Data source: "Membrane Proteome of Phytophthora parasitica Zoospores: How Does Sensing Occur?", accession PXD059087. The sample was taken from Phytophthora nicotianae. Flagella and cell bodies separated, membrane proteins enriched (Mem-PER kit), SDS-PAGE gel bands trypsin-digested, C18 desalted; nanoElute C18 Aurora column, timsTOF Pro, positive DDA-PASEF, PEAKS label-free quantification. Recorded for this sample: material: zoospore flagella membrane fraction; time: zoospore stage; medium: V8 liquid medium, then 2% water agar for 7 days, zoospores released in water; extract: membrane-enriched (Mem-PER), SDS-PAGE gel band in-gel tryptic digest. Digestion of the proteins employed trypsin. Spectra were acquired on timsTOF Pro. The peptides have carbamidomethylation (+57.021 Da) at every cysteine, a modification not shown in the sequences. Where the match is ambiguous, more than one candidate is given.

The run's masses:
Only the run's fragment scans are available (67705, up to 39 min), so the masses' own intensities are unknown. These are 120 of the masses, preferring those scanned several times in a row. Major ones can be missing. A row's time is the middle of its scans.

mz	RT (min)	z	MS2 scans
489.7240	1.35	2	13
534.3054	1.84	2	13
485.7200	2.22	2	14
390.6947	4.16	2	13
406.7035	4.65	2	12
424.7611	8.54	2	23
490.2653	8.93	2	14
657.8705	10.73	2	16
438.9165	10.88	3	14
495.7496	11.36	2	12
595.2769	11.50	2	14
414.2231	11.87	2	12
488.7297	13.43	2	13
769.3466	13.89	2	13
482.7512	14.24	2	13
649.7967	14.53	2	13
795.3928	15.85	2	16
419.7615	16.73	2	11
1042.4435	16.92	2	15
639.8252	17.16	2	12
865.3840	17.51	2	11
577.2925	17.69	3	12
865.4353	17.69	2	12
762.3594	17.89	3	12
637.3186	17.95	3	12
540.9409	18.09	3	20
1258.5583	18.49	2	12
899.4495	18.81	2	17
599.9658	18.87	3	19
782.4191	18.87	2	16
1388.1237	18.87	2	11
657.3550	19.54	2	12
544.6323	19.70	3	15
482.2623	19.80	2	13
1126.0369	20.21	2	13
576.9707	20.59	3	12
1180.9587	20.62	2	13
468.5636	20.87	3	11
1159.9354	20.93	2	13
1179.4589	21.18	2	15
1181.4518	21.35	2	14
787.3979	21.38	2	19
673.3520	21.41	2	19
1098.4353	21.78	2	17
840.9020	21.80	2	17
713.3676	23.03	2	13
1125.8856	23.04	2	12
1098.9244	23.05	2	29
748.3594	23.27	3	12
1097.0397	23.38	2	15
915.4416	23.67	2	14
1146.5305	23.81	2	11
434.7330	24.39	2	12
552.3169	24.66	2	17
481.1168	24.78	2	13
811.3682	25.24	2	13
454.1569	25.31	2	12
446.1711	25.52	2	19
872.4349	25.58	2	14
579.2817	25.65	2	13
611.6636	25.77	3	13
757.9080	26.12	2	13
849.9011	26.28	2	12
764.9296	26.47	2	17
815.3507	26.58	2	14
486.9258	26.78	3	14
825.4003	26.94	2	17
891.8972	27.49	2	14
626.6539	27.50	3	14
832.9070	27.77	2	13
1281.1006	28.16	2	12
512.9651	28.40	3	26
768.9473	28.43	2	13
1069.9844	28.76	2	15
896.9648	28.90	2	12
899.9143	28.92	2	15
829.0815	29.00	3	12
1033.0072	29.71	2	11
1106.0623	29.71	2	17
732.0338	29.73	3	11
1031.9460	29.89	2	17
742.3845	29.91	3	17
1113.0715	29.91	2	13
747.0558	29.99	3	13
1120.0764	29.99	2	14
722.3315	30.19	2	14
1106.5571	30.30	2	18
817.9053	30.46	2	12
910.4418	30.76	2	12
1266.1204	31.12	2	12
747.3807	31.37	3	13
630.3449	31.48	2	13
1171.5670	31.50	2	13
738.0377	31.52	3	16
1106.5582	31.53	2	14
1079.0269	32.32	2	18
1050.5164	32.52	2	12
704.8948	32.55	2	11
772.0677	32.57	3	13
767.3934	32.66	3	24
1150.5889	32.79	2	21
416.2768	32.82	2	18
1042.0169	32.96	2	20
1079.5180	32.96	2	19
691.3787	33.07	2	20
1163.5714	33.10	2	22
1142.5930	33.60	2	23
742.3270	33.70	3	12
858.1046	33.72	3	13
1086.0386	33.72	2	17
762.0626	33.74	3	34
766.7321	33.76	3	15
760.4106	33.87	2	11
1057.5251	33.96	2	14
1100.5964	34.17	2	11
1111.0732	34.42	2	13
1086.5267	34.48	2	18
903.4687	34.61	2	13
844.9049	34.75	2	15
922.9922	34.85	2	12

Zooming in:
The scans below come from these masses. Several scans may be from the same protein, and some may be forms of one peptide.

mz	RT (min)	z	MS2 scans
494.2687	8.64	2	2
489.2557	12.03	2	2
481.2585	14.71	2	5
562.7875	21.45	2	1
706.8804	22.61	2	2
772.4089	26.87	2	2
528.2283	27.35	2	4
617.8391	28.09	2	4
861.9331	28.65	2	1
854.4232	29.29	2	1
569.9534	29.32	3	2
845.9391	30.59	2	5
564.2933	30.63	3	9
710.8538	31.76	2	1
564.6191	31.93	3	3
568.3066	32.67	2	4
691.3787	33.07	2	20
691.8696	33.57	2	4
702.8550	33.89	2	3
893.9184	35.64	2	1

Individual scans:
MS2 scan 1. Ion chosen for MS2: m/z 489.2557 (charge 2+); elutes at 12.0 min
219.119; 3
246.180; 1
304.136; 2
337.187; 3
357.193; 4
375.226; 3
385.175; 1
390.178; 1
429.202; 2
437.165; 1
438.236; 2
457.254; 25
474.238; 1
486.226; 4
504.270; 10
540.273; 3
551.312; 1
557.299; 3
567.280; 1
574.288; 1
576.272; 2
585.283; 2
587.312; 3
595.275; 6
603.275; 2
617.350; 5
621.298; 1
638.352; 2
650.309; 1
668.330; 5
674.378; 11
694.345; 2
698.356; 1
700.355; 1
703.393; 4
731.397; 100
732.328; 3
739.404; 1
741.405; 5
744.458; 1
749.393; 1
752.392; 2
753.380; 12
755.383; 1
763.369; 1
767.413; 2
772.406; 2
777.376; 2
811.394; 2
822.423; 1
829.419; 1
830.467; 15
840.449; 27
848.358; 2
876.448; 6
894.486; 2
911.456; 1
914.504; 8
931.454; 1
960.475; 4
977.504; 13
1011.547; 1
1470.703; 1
Putative peptide: M[+15.9949]VGGIEEVK (0.99)
From: ATP synthase subunit beta (AM587_10013144, W2GK80)
Identified fragments:
246.180 y2
375.226 y3
504.270 y4
617.350 y5
674.378 y6
731.397 y7
830.467 y8
304.136 b3
474.238 b5
603.275 b6
732.328 b7
357.193 y7-H2O^2+
585.283 b6-H2O
668.330 b7-CH4SO
219.119 a2
457.254 precursor-CH4SO^2+
977.504 precursor
429.202 internal GIEE

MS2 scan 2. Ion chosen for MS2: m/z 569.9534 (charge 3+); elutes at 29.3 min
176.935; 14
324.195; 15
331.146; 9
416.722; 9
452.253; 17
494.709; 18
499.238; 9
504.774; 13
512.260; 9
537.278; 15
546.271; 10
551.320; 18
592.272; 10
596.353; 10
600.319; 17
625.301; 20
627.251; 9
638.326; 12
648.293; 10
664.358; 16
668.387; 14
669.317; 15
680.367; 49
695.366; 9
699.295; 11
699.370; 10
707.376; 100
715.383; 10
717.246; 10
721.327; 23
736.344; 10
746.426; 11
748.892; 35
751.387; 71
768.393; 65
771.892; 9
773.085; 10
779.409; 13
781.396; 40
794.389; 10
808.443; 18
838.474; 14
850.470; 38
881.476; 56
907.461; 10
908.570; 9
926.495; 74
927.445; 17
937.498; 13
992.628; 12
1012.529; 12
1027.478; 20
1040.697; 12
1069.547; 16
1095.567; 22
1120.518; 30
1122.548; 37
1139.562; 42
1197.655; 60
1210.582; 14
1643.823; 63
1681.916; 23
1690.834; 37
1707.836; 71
Putative peptide: FM[+15.9949]SQ[+0.9840]PLHVAEVFTGK (0.95)
From: ATP synthase subunit beta (AM587_10013144, W2GK80)
Identified fragments:
452.253 y4
551.320 y5
680.367 y6
850.470 y8
1197.655 y11
707.376 y13^2+
721.327 b6
771.892 y14-H2O^2+
794.389 b7-CH4SO

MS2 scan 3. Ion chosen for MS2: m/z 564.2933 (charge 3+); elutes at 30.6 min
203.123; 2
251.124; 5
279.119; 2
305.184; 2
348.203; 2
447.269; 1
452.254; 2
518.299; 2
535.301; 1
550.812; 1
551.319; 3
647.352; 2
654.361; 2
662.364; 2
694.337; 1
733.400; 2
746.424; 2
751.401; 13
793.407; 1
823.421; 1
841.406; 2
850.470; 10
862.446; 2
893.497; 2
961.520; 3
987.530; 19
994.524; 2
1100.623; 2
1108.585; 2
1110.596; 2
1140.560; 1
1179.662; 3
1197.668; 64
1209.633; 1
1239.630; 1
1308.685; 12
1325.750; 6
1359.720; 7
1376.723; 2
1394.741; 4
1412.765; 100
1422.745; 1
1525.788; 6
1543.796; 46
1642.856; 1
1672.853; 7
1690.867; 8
Against scan 2, the neutral mass is about 16.98 Da lighter. Recurring here: scan 2's y4, y5, y8 and y11.
Putative peptide: FMSQPLHVAEVFTGK (0.99)
From: ATP synthase subunit beta (AM587_10013144, W2GK80)
Identified fragments:
305.184 y3
452.254 y4
551.319 y5
751.401 y7
850.470 y8
987.530 y9
1100.623 y10
550.812 y10^2+
1197.668 y11
1412.765 y13
1543.796 y14
279.119 b2
841.406 b7
1140.560 b10
1239.630 b11
662.364 y6-H2O
733.400 y7-H2O
1179.662 y11-H2O
1308.685 y12-NH3
654.361 y12-H2O^2+
1394.741 y13-H2O
1525.788 y14-H2O
251.124 a2
1690.867 precursor
348.203 internal PLH
647.352 internal PLHVAE

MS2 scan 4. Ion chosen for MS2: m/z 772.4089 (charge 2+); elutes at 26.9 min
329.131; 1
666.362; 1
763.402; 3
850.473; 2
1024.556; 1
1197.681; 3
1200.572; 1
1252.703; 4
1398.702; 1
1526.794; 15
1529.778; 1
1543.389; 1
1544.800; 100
Putative peptide: MSQPLHVAEVFTGK (0.60)
From: ATP synthase subunit beta (AM587_10013144, W2GK80), if the peptide is right
Identified fragments:
850.473 y8
1197.681 y11
329.131 b3-H2O
763.402 precursor-H2O^2+

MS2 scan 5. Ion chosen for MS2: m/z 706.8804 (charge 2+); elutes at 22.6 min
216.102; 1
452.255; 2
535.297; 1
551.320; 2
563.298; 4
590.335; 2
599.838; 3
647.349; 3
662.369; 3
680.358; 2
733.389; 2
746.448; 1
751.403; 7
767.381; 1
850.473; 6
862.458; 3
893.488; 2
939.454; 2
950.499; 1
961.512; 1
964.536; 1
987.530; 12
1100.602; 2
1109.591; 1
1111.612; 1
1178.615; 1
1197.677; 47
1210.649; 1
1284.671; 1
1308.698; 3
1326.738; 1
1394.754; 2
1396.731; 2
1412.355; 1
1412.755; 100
Compared with scan 3, the neutral mass is about 278.11 Da lighter. Recurring here: scan 3's y4, y5, y7, y8, y9, y10 and y11. Shifted by that mass: scan 3's b7 to 563.298 (b5 here), b10 to 862.458 (b8 here), b11 to 961.512 (b9 here).
Putative peptide: SQPLHVAEVFTGK (0.99)
From: ATP synthase subunit beta (AM587_10013144, W2GK80)
Identified fragments:
452.255 y4
551.320 y5
680.358 y6
751.403 y7
850.473 y8
987.530 y9
1100.602 y10
1197.677 y11
216.102 b2
563.298 b5
662.369 b6
733.389 b7
862.458 b8
961.512 b9
590.335 y11-H2O^2+
1308.698 y12-NH3
1412.755 precursor

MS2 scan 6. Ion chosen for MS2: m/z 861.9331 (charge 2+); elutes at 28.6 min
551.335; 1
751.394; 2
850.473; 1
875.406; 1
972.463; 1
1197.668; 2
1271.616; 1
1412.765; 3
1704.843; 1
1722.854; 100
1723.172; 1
Putative peptide: FM[+31.9898]SQPLHVAEVFTGK (0.40)
From: ATP synthase subunit beta (AM587_10013144, W2GK80), if the peptide is right
Identified fragments:
751.394 y7
850.473 y8
1197.668 y11
1412.765 y13
972.463 b8
1271.616 b11
1722.854 precursor

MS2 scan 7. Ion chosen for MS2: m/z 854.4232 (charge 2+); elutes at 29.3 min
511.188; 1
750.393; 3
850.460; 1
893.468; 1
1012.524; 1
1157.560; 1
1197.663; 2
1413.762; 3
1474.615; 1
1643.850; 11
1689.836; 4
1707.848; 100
Putative peptide: FM[+15.9949]SQ[+0.9840]PLHVAEVFTGK (0.40)
From: ATP synthase subunit beta (AM587_10013144, W2GK80), if the peptide is right
Identified fragments:
850.460 y8
1197.663 y11
1413.762 y13
511.188 b4
1707.848 precursor

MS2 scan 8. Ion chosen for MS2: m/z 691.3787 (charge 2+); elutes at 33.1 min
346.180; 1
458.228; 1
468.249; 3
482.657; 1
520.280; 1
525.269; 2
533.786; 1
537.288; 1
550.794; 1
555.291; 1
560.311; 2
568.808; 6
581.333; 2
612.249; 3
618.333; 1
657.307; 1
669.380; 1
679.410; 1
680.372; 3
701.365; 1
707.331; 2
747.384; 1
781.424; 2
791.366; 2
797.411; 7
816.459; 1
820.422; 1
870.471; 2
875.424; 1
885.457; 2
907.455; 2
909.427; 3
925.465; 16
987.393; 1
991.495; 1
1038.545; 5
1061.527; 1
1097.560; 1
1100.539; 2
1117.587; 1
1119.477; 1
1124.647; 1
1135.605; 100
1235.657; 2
Putative peptide: FVPLQDTISSFK (0.99)
From: ATP synthase subunit beta (AM587_10013144, W2GK80)
Identified fragments:
468.249 y4
581.333 y5
797.411 y7
925.465 y8
1038.545 y9
1135.605 y10
1235.657 b11
907.455 y8-H2O
1117.587 y10-H2O
458.228 internal LQDT

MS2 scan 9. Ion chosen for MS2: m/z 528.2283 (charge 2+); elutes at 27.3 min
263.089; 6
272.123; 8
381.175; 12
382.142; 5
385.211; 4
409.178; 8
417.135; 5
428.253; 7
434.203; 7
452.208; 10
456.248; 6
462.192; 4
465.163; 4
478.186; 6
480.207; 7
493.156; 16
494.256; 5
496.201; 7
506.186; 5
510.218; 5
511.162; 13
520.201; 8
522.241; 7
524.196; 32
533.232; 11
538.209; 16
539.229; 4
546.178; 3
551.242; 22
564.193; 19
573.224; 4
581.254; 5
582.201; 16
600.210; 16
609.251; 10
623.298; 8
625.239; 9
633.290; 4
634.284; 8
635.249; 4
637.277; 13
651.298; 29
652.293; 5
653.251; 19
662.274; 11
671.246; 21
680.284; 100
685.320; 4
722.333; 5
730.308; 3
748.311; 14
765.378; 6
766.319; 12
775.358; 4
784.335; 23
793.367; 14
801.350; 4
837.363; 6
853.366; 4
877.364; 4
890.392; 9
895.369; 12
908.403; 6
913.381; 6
Putative peptide: AAELAAELDE and an aluminium ion in place of three protons (+23.958 Da), position not fixed by the fragments (0.90)
From: ATP synthase subunit beta (AM587_10013144, W2GK80)
Identified fragments:
263.089 y2
600.210 y5
671.246 y6
784.335 y7
913.381 y8
272.123 b3
385.211 b4
456.248 b5
680.284 b7
793.367 b8
908.403 b9
511.162 y4-H2O
582.201 y5-H2O
653.251 y6-H2O
766.319 y7-H2O
895.369 y8-H2O
662.274 b7-H2O
775.358 b8-H2O
890.392 b9-H2O
428.253 a5
652.293 a7
765.378 a8

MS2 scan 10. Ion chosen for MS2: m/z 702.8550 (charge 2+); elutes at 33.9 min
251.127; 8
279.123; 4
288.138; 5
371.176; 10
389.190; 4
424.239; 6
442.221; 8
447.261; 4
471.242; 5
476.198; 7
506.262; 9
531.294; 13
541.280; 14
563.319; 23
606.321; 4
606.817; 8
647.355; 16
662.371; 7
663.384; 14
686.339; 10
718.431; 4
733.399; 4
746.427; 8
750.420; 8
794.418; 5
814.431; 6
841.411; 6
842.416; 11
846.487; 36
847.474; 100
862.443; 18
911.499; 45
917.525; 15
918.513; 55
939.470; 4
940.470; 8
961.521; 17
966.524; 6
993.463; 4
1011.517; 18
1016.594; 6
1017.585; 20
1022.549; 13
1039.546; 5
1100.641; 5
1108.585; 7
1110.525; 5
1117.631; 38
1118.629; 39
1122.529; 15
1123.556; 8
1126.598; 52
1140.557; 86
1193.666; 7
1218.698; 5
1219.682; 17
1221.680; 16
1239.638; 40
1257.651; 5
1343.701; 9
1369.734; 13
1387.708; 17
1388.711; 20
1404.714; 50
Against scan 3, the neutral mass is about 286.16 Da lighter. Recurring here: that scan's b2, b7, b10 and b11. Shifted by that mass: scan 3's y11 to 911.499 (y8 here), y13 to 1126.598 (y10 here), y14 to 1257.651 (y11 here).
Putative peptide: FMSQPLHVAEVF (0.99)
From: ATP synthase subunit beta (AM587_10013144, W2GK80)
Identified fragments:
814.431 y7
911.499 y8
1039.546 y9
1126.598 y10
1257.651 y11
279.123 b2
841.411 b7
940.470 b8
1011.517 b9
506.262 b9^2+
1140.557 b10
1239.638 b11
1022.549 y9-NH3
1108.585 y10-H2O
476.198 b4-H2O
686.339 b6-H2O
1122.529 b10-H2O
251.127 a2
1404.714 precursor
647.355 internal PLHVAE

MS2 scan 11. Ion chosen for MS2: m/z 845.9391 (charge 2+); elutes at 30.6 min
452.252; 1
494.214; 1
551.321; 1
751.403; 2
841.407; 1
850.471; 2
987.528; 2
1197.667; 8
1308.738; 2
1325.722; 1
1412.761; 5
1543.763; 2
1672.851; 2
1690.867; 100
The same neutral mass as scan 3, at another charge and at about the same time. Recurring here: that scan's b7, y4, y5, y7, y8, y9, y11 and y13.
Putative peptide: FMSQPLHVAEVFTGK (0.99)
From: ATP synthase subunit beta (AM587_10013144, W2GK80)
Identified fragments:
452.252 y4
551.321 y5
751.403 y7
850.471 y8
987.528 y9
1197.667 y11
1325.722 y12
1412.761 y13
494.214 b4
841.407 b7
1690.867 precursor

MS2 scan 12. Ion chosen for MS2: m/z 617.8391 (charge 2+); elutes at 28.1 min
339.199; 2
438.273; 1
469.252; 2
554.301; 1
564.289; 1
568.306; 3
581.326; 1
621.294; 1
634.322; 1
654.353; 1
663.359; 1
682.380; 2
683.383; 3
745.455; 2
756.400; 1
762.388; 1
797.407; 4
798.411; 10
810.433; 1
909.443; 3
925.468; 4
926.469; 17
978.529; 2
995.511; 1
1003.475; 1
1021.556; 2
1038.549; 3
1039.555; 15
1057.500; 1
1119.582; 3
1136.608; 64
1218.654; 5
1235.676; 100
Relative to scan 8, the neutral mass is about 147.08 Da lighter. Recurring here: that scan's y5, y7, y8 and y9.
Putative peptide: VPLQDTISSFK (0.90)
From: ATP synthase subunit beta (AM587_10013144, W2GK80)
Identified fragments:
581.326 y5
682.380 y6
797.407 y7
925.468 y8
1038.549 y9
568.306 y10^2+
438.273 b4
654.353 b6

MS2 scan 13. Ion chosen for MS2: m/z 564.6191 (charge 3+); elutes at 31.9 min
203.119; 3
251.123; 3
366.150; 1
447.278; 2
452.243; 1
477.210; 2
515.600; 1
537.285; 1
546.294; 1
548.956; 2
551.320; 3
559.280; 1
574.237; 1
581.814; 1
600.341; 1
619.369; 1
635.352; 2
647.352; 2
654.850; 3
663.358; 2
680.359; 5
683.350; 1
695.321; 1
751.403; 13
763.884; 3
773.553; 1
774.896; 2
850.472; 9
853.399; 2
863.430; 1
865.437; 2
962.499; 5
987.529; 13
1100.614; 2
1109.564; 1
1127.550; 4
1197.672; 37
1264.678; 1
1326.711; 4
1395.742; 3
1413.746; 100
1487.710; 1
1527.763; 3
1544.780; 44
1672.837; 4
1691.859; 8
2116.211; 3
Relative to scan 11, this peptide measures about 0.97 Da heavier. Shared peaks include that scan's y5, y7, y8, y9 and y11. Shifted by that mass: that scan's y12 to 1326.711, y13 to 1413.746.
Putative peptide: FMSQ[+0.9840]PLHVAEVFTGK (0.95)
From: ATP synthase subunit beta (AM587_10013144, W2GK80)
Identified fragments:
551.320 y5
680.359 y6
751.403 y7
850.472 y8
987.529 y9
1100.614 y10
1197.672 y11
1326.711 y12
1413.746 y13
1544.780 y14
515.600 y14^3+
366.150 b3
654.850 y12-H2O^2+
1395.742 y13-H2O
1527.763 y14-NH3
763.884 y14-H2O^2+
574.237 b5-H2O
251.123 a2
1691.859 precursor
647.352 internal PLHVAE

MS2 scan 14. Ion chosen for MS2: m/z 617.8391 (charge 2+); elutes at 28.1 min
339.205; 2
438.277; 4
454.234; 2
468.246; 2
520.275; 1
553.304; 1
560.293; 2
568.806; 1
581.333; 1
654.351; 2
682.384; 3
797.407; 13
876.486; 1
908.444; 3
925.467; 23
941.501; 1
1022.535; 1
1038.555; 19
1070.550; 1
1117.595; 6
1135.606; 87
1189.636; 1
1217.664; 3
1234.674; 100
The same precursor as scan 12 and at about the same time. The peaks in common include scan 12's b4, b6, y5, y6, y7, y8 and y9.
Putative peptide: VPLQDTISSFK (0.99)
From: ATP synthase subunit beta (AM587_10013144, W2GK80)
Identified fragments:
468.246 y4
581.333 y5
682.384 y6
797.407 y7
925.467 y8
1038.555 y9
1135.606 y10
438.277 b4
553.304 b5
654.351 b6
941.501 b9
908.444 y8-NH3
454.234 y8-H2O^2+
1117.595 y10-H2O
1070.550 b10-H2O
1234.674 precursor
339.205 internal PLQ

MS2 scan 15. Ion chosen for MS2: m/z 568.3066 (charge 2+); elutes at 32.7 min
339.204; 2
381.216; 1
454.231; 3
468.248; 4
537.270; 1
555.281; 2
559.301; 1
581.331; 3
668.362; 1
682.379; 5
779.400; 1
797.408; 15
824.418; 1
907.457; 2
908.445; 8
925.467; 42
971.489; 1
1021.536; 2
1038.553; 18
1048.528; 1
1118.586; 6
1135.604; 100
Against scan 12, this peptide measures about 99.07 Da lighter. Shared peaks include scan 12's y5, y6, y7, y8 and y9. Moved by the same mass: that scan's b4 to 339.204 (b3 here), b6 to 555.281 (b5 here).
Putative peptide: PLQDTISSFK (0.99)
From: ATP synthase subunit beta (AM587_10013144, W2GK80)
Identified fragments:
381.216 y3
468.248 y4
581.331 y5
682.379 y6
797.408 y7
925.467 y8
1038.553 y9
339.204 b3
454.231 b4
555.281 b5
668.362 b6
779.400 y7-H2O
907.457 y8-H2O
908.445 y8-NH3
1021.536 y9-NH3
537.270 b5-H2O
824.418 b8-H2O
971.489 b9-H2O
559.301 precursor-H2O^2+
1135.604 precursor

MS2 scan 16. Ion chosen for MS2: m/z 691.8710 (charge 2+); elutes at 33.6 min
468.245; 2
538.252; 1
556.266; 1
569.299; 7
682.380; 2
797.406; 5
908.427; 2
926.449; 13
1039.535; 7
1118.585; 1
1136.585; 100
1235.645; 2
Relative to scan 8, the neutral mass is about 0.98 Da heavier. Recurring here: scan 8's y4 and y7. Moved by the same mass: that scan's y8 to 926.449, y9 to 1039.535, y10 to 1136.585.
Putative peptide: FVPLQ[+0.9840]DTISSFK (0.99)
From: ATP synthase subunit beta (AM587_10013144, W2GK80)
Identified fragments:
468.245 y4
682.380 y6
797.406 y7
926.449 y8
1039.535 y9
1136.585 y10
1235.645 y11
1118.585 y10-H2O
569.299 b5-NH3
556.266 internal PLQ[+0.9840]DT

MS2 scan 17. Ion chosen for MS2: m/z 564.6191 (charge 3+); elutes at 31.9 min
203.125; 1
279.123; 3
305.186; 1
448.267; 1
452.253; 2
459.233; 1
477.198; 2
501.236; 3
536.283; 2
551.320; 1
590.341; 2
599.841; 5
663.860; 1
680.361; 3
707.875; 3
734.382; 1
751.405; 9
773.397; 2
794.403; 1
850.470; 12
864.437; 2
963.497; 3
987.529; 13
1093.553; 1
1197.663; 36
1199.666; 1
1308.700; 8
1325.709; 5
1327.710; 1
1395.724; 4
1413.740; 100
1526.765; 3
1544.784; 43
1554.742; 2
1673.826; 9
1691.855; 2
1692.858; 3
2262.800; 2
The same precursor as scan 13 and at about the same time. The peaks in common include that scan's y5, y6, y7, y8, y9, y11, y13 and y14.
Putative peptide: FMSQ[+0.9840]PLHVAEVFTGK (0.98)
From: ATP synthase subunit beta (AM587_10013144, W2GK80)
Identified fragments:
305.186 y3
452.253 y4
551.320 y5
680.361 y6
751.405 y7
850.470 y8
987.529 y9
1197.663 y11
663.860 y12^2+
1413.740 y13
1544.784 y14
734.382 y7-NH3
1308.700 y12-H2O
1395.724 y13-H2O
1526.765 y14-H2O
1691.855 precursor
1692.858 precursor isotope

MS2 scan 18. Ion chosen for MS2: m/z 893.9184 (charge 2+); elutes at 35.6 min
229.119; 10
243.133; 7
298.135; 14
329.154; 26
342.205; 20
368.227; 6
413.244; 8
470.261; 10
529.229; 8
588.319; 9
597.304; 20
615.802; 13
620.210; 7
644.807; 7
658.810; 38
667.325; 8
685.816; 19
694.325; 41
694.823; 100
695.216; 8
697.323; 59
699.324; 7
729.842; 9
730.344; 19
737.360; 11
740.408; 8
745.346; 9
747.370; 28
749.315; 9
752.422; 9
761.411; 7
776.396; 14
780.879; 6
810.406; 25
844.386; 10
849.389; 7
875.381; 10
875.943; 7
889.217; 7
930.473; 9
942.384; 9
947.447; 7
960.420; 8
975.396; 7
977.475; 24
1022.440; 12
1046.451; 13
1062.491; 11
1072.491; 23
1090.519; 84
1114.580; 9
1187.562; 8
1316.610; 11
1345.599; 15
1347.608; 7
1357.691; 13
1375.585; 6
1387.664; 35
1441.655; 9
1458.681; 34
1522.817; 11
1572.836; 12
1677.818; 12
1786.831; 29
Putative peptide: DIIAGNYDDLPEAAFY (0.99)
From: ATP synthase subunit beta (AM587_10013144, W2GK80)
Identified fragments:
329.154 y2
697.323 y6
810.406 y7
229.119 b2
342.205 b3
413.244 b4
470.261 b5
747.370 b7
1090.519 b10
1187.562 b11
1316.610 b12
1387.664 b13
1458.681 b14
1022.440 y9-H2O
730.344 b7-NH3
844.386 b8-H2O
1072.491 b10-H2O
1441.655 b14-NH3
1786.831 precursor

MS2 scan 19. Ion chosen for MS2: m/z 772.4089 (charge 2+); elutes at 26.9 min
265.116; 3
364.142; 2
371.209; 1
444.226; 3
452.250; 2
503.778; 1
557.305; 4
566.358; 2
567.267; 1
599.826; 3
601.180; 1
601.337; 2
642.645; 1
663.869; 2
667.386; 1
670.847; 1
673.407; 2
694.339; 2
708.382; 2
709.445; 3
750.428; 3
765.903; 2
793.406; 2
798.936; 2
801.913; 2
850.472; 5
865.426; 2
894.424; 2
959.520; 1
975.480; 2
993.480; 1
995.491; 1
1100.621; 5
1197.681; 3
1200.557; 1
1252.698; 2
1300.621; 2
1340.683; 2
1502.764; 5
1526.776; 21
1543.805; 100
Relative to scan 5, the neutral mass is about 131.06 Da heavier. The peaks in common include that scan's y4, y8, y10 and y11. Moved by the same mass: that scan's b5 to 694.339 (b6 here).
Putative peptide: MSQPLHVAEVFTGK (0.90)
From: ATP synthase subunit beta (AM587_10013144, W2GK80)
Identified fragments:
452.250 y4
850.472 y8
1100.621 y10
1197.681 y11
694.339 b6
793.406 b7
993.480 b9
1340.683 b12
670.847 b12^2+
975.480 b9-H2O
1543.805 precursor

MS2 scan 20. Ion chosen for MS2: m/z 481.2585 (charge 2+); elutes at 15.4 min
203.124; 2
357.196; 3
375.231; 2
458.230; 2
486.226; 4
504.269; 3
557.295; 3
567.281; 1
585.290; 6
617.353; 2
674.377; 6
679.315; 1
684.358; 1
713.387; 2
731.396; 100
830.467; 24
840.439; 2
Relative to scan 1, this peptide measures about 15.99 Da lighter. Recurring here: scan 1's y3, y4, y5, y6, y7 and y8.
Putative peptide: MVGGIEEVK (0.99)
From: ATP synthase subunit beta (AM587_10013144, W2GK80)
Identified fragments:
375.231 y3
504.269 y4
617.353 y5
674.377 y6
731.396 y7
830.467 y8
713.387 y7-H2O
357.196 y7-H2O^2+
203.124 a2

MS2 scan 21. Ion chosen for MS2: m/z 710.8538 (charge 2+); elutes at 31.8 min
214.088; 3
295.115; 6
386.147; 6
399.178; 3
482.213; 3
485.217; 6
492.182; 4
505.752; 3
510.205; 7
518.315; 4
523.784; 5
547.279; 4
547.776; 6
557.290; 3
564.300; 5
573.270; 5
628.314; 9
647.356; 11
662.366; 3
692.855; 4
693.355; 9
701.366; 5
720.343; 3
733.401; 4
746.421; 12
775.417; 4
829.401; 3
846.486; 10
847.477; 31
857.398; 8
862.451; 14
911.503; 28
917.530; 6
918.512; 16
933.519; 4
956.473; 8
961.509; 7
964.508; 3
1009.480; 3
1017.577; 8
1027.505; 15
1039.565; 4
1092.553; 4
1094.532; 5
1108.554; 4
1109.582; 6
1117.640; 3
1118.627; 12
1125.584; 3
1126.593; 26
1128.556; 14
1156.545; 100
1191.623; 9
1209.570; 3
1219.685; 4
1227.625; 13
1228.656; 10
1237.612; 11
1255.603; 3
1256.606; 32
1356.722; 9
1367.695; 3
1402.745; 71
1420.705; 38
Against scan 10, the neutral mass is about 16.00 Da heavier. The peaks in common include scan 10's y8, y9 and y10. Shifted by that mass: scan 10's b2 to 295.115, b7 to 857.398, b8 to 956.473, b9 to 1027.505, b10 to 1156.545.
Putative peptide: FM[+15.9949]SQPLHVAEVF (0.99)
From: ATP synthase subunit beta (AM587_10013144, W2GK80)
Identified fragments:
564.300 y5
701.366 y6
911.503 y8
1039.565 y9
1126.593 y10
295.115 b2
510.205 b4
720.343 b6
857.398 b7
956.473 b8
1027.505 b9
1156.545 b10
1255.603 b11
628.314 b11^2+
1109.582 y10-NH3
1256.606 y11-NH3
505.752 b9-NH3^2+
1092.553 b10-CH4SO
1191.623 b11-CH4SO
1237.612 b11-H2O
482.213 a4
829.401 a7
1128.556 a10
1227.625 a11
1420.705 precursor
518.315 internal PLHVA
647.356 internal PLHVAE

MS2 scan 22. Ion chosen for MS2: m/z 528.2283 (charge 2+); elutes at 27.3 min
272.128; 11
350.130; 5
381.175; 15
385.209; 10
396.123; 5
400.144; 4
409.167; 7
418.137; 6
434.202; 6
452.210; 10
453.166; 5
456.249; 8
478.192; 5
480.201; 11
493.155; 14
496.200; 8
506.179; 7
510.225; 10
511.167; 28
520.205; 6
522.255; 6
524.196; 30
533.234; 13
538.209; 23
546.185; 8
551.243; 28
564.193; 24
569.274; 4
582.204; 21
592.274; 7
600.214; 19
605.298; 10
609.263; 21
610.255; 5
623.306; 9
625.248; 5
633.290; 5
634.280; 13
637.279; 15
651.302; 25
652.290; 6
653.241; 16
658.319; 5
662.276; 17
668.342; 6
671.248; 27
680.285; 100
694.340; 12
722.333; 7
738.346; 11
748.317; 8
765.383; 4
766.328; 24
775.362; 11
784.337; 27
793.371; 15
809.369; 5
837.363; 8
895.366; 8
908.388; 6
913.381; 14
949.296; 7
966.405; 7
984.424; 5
Same precursor as scan 9 and at about the same time. The peaks in common include scan 9's b5, b7, b8, b9, y5, y6, y7 and y8.
Putative peptide: AAELAAELDE plus an aluminium ion in place of three protons (+23.958 Da), site not determined (0.90)
From: ATP synthase subunit beta (AM587_10013144, W2GK80)
Identified fragments:
600.214 y5
671.248 y6
784.337 y7
913.381 y8
984.424 y9
272.128 b3
385.209 b4
456.249 b5
680.285 b7
793.371 b8
908.388 b9
511.167 y4-H2O
582.204 y5-H2O
653.241 y6-H2O
766.328 y7-H2O
895.366 y8-H2O
966.405 y9-H2O
662.276 b7-H2O
775.362 b8-H2O
652.290 a7
765.383 a8
409.167 internal LAAE[+23.9581]

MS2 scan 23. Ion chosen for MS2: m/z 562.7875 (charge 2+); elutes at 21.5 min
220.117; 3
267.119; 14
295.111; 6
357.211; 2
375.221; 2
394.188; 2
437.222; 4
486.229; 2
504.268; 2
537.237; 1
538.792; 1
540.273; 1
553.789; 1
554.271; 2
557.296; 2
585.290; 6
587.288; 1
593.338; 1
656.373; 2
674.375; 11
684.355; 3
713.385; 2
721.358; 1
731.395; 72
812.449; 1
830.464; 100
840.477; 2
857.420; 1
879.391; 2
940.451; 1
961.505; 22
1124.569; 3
Against scan 20, the neutral mass is about 163.06 Da heavier. The peaks in common include that scan's y3, y4, y6, y7 and y8.
Putative peptide: YMVGGIEEVK (0.99)
From: ATP synthase subunit beta (AM587_10013144, W2GK80)
Identified fragments:
375.221 y3
504.268 y4
674.375 y6
731.395 y7
830.464 y8
961.505 y9
295.111 b2
879.391 b8
357.211 y3-H2O
713.385 y7-H2O
812.449 y8-H2O
267.119 a2
554.271 precursor-NH3^2+
1124.569 precursor

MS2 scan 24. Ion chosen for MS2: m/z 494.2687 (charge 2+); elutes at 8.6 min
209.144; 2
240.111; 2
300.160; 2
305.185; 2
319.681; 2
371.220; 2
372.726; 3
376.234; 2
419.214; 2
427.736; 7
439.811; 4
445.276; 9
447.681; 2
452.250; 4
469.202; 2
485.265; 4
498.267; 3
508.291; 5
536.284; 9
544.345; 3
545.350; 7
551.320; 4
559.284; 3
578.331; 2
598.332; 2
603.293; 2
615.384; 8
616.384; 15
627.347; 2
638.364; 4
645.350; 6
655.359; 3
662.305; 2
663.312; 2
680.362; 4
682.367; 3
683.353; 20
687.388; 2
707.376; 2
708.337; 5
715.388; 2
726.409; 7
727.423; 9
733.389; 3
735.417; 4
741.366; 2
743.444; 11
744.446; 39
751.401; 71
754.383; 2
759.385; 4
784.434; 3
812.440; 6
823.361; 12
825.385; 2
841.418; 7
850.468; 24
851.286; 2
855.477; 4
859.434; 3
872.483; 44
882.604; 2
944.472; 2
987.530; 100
Relative to scan 5, this peptide measures about 425.22 Da lighter. Recurring here: that scan's y4, y5, y6, y7 and y8. Moved by the same mass: that scan's b9 to 536.284 (b5 here).
Putative peptide: HVAEVFTGK (0.99)
From: ATP synthase subunit beta (AM587_10013144, W2GK80)
Identified fragments:
305.185 y3
452.250 y4
551.320 y5
680.362 y6
751.401 y7
850.468 y8
536.284 b5
683.353 b6
841.418 b8
733.389 y7-H2O
508.291 a5
655.359 a6
485.265 precursor-H2O^2+
987.530 precursor

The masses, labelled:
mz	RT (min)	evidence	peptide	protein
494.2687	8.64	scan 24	HVAEVFTGK	ATP synthase subunit beta (W2GK80)
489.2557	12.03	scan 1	M[+15.9949]VGGIEEVK	ATP synthase subunit beta (W2GK80)
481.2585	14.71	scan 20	MVGGIEEVK	ATP synthase subunit beta (W2GK80)
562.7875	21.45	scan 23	YMVGGIEEVK	ATP synthase subunit beta (W2GK80)
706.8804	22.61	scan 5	SQPLHVAEVFTGK	ATP synthase subunit beta (W2GK80)
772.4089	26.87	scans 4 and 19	MSQPLHVAEVFTGK	ATP synthase subunit beta (W2GK80)
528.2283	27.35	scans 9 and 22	AAELAAELDE with an aluminium ion in place of three protons (+23.958 Da) (unlocalised)	ATP synthase subunit beta (W2GK80)
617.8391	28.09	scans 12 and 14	VPLQDTISSFK	ATP synthase subunit beta (W2GK80)
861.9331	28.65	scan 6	FM[+31.9898]SQPLHVAEVFTGK (only a guess)	ATP synthase subunit beta (W2GK80), if the peptide is right
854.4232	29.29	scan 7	FM[+15.9949]SQ[+0.9840]PLHVAEVFTGK (only a guess)	ATP synthase subunit beta (W2GK80), if the peptide is right
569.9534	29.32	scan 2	FM[+15.9949]SQ[+0.9840]PLHVAEVFTGK	ATP synthase subunit beta (W2GK80)
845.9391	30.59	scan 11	FMSQPLHVAEVFTGK	ATP synthase subunit beta (W2GK80)
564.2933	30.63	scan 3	FMSQPLHVAEVFTGK	ATP synthase subunit beta (W2GK80)
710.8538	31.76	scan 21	FM[+15.9949]SQPLHVAEVF	ATP synthase subunit beta (W2GK80)
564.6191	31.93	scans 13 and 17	FMSQ[+0.9840]PLHVAEVFTGK	ATP synthase subunit beta (W2GK80)
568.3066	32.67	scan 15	PLQDTISSFK	ATP synthase subunit beta (W2GK80)
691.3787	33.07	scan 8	FVPLQDTISSFK	ATP synthase subunit beta (W2GK80)
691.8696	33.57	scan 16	FVPLQ[+0.9840]DTISSFK	ATP synthase subunit beta (W2GK80)
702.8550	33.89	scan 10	FMSQPLHVAEVF	ATP synthase subunit beta (W2GK80)
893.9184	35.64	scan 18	DIIAGNYDDLPEAAFY	ATP synthase subunit beta (W2GK80)

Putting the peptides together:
- Scans 1, 2, 3, 5, 8, 9, 10, 11, 12, 13, 14, 15, 16, 17, 18, 19, 20, 21, 22, 23 and 24: 12 peptides of ATP synthase subunit beta (AM587_10013144, W2GK80). These scans cover residues 435-449, 453-489 and 492-501 of its 501 residues. Scans 4, 6 and 7 may belong here too.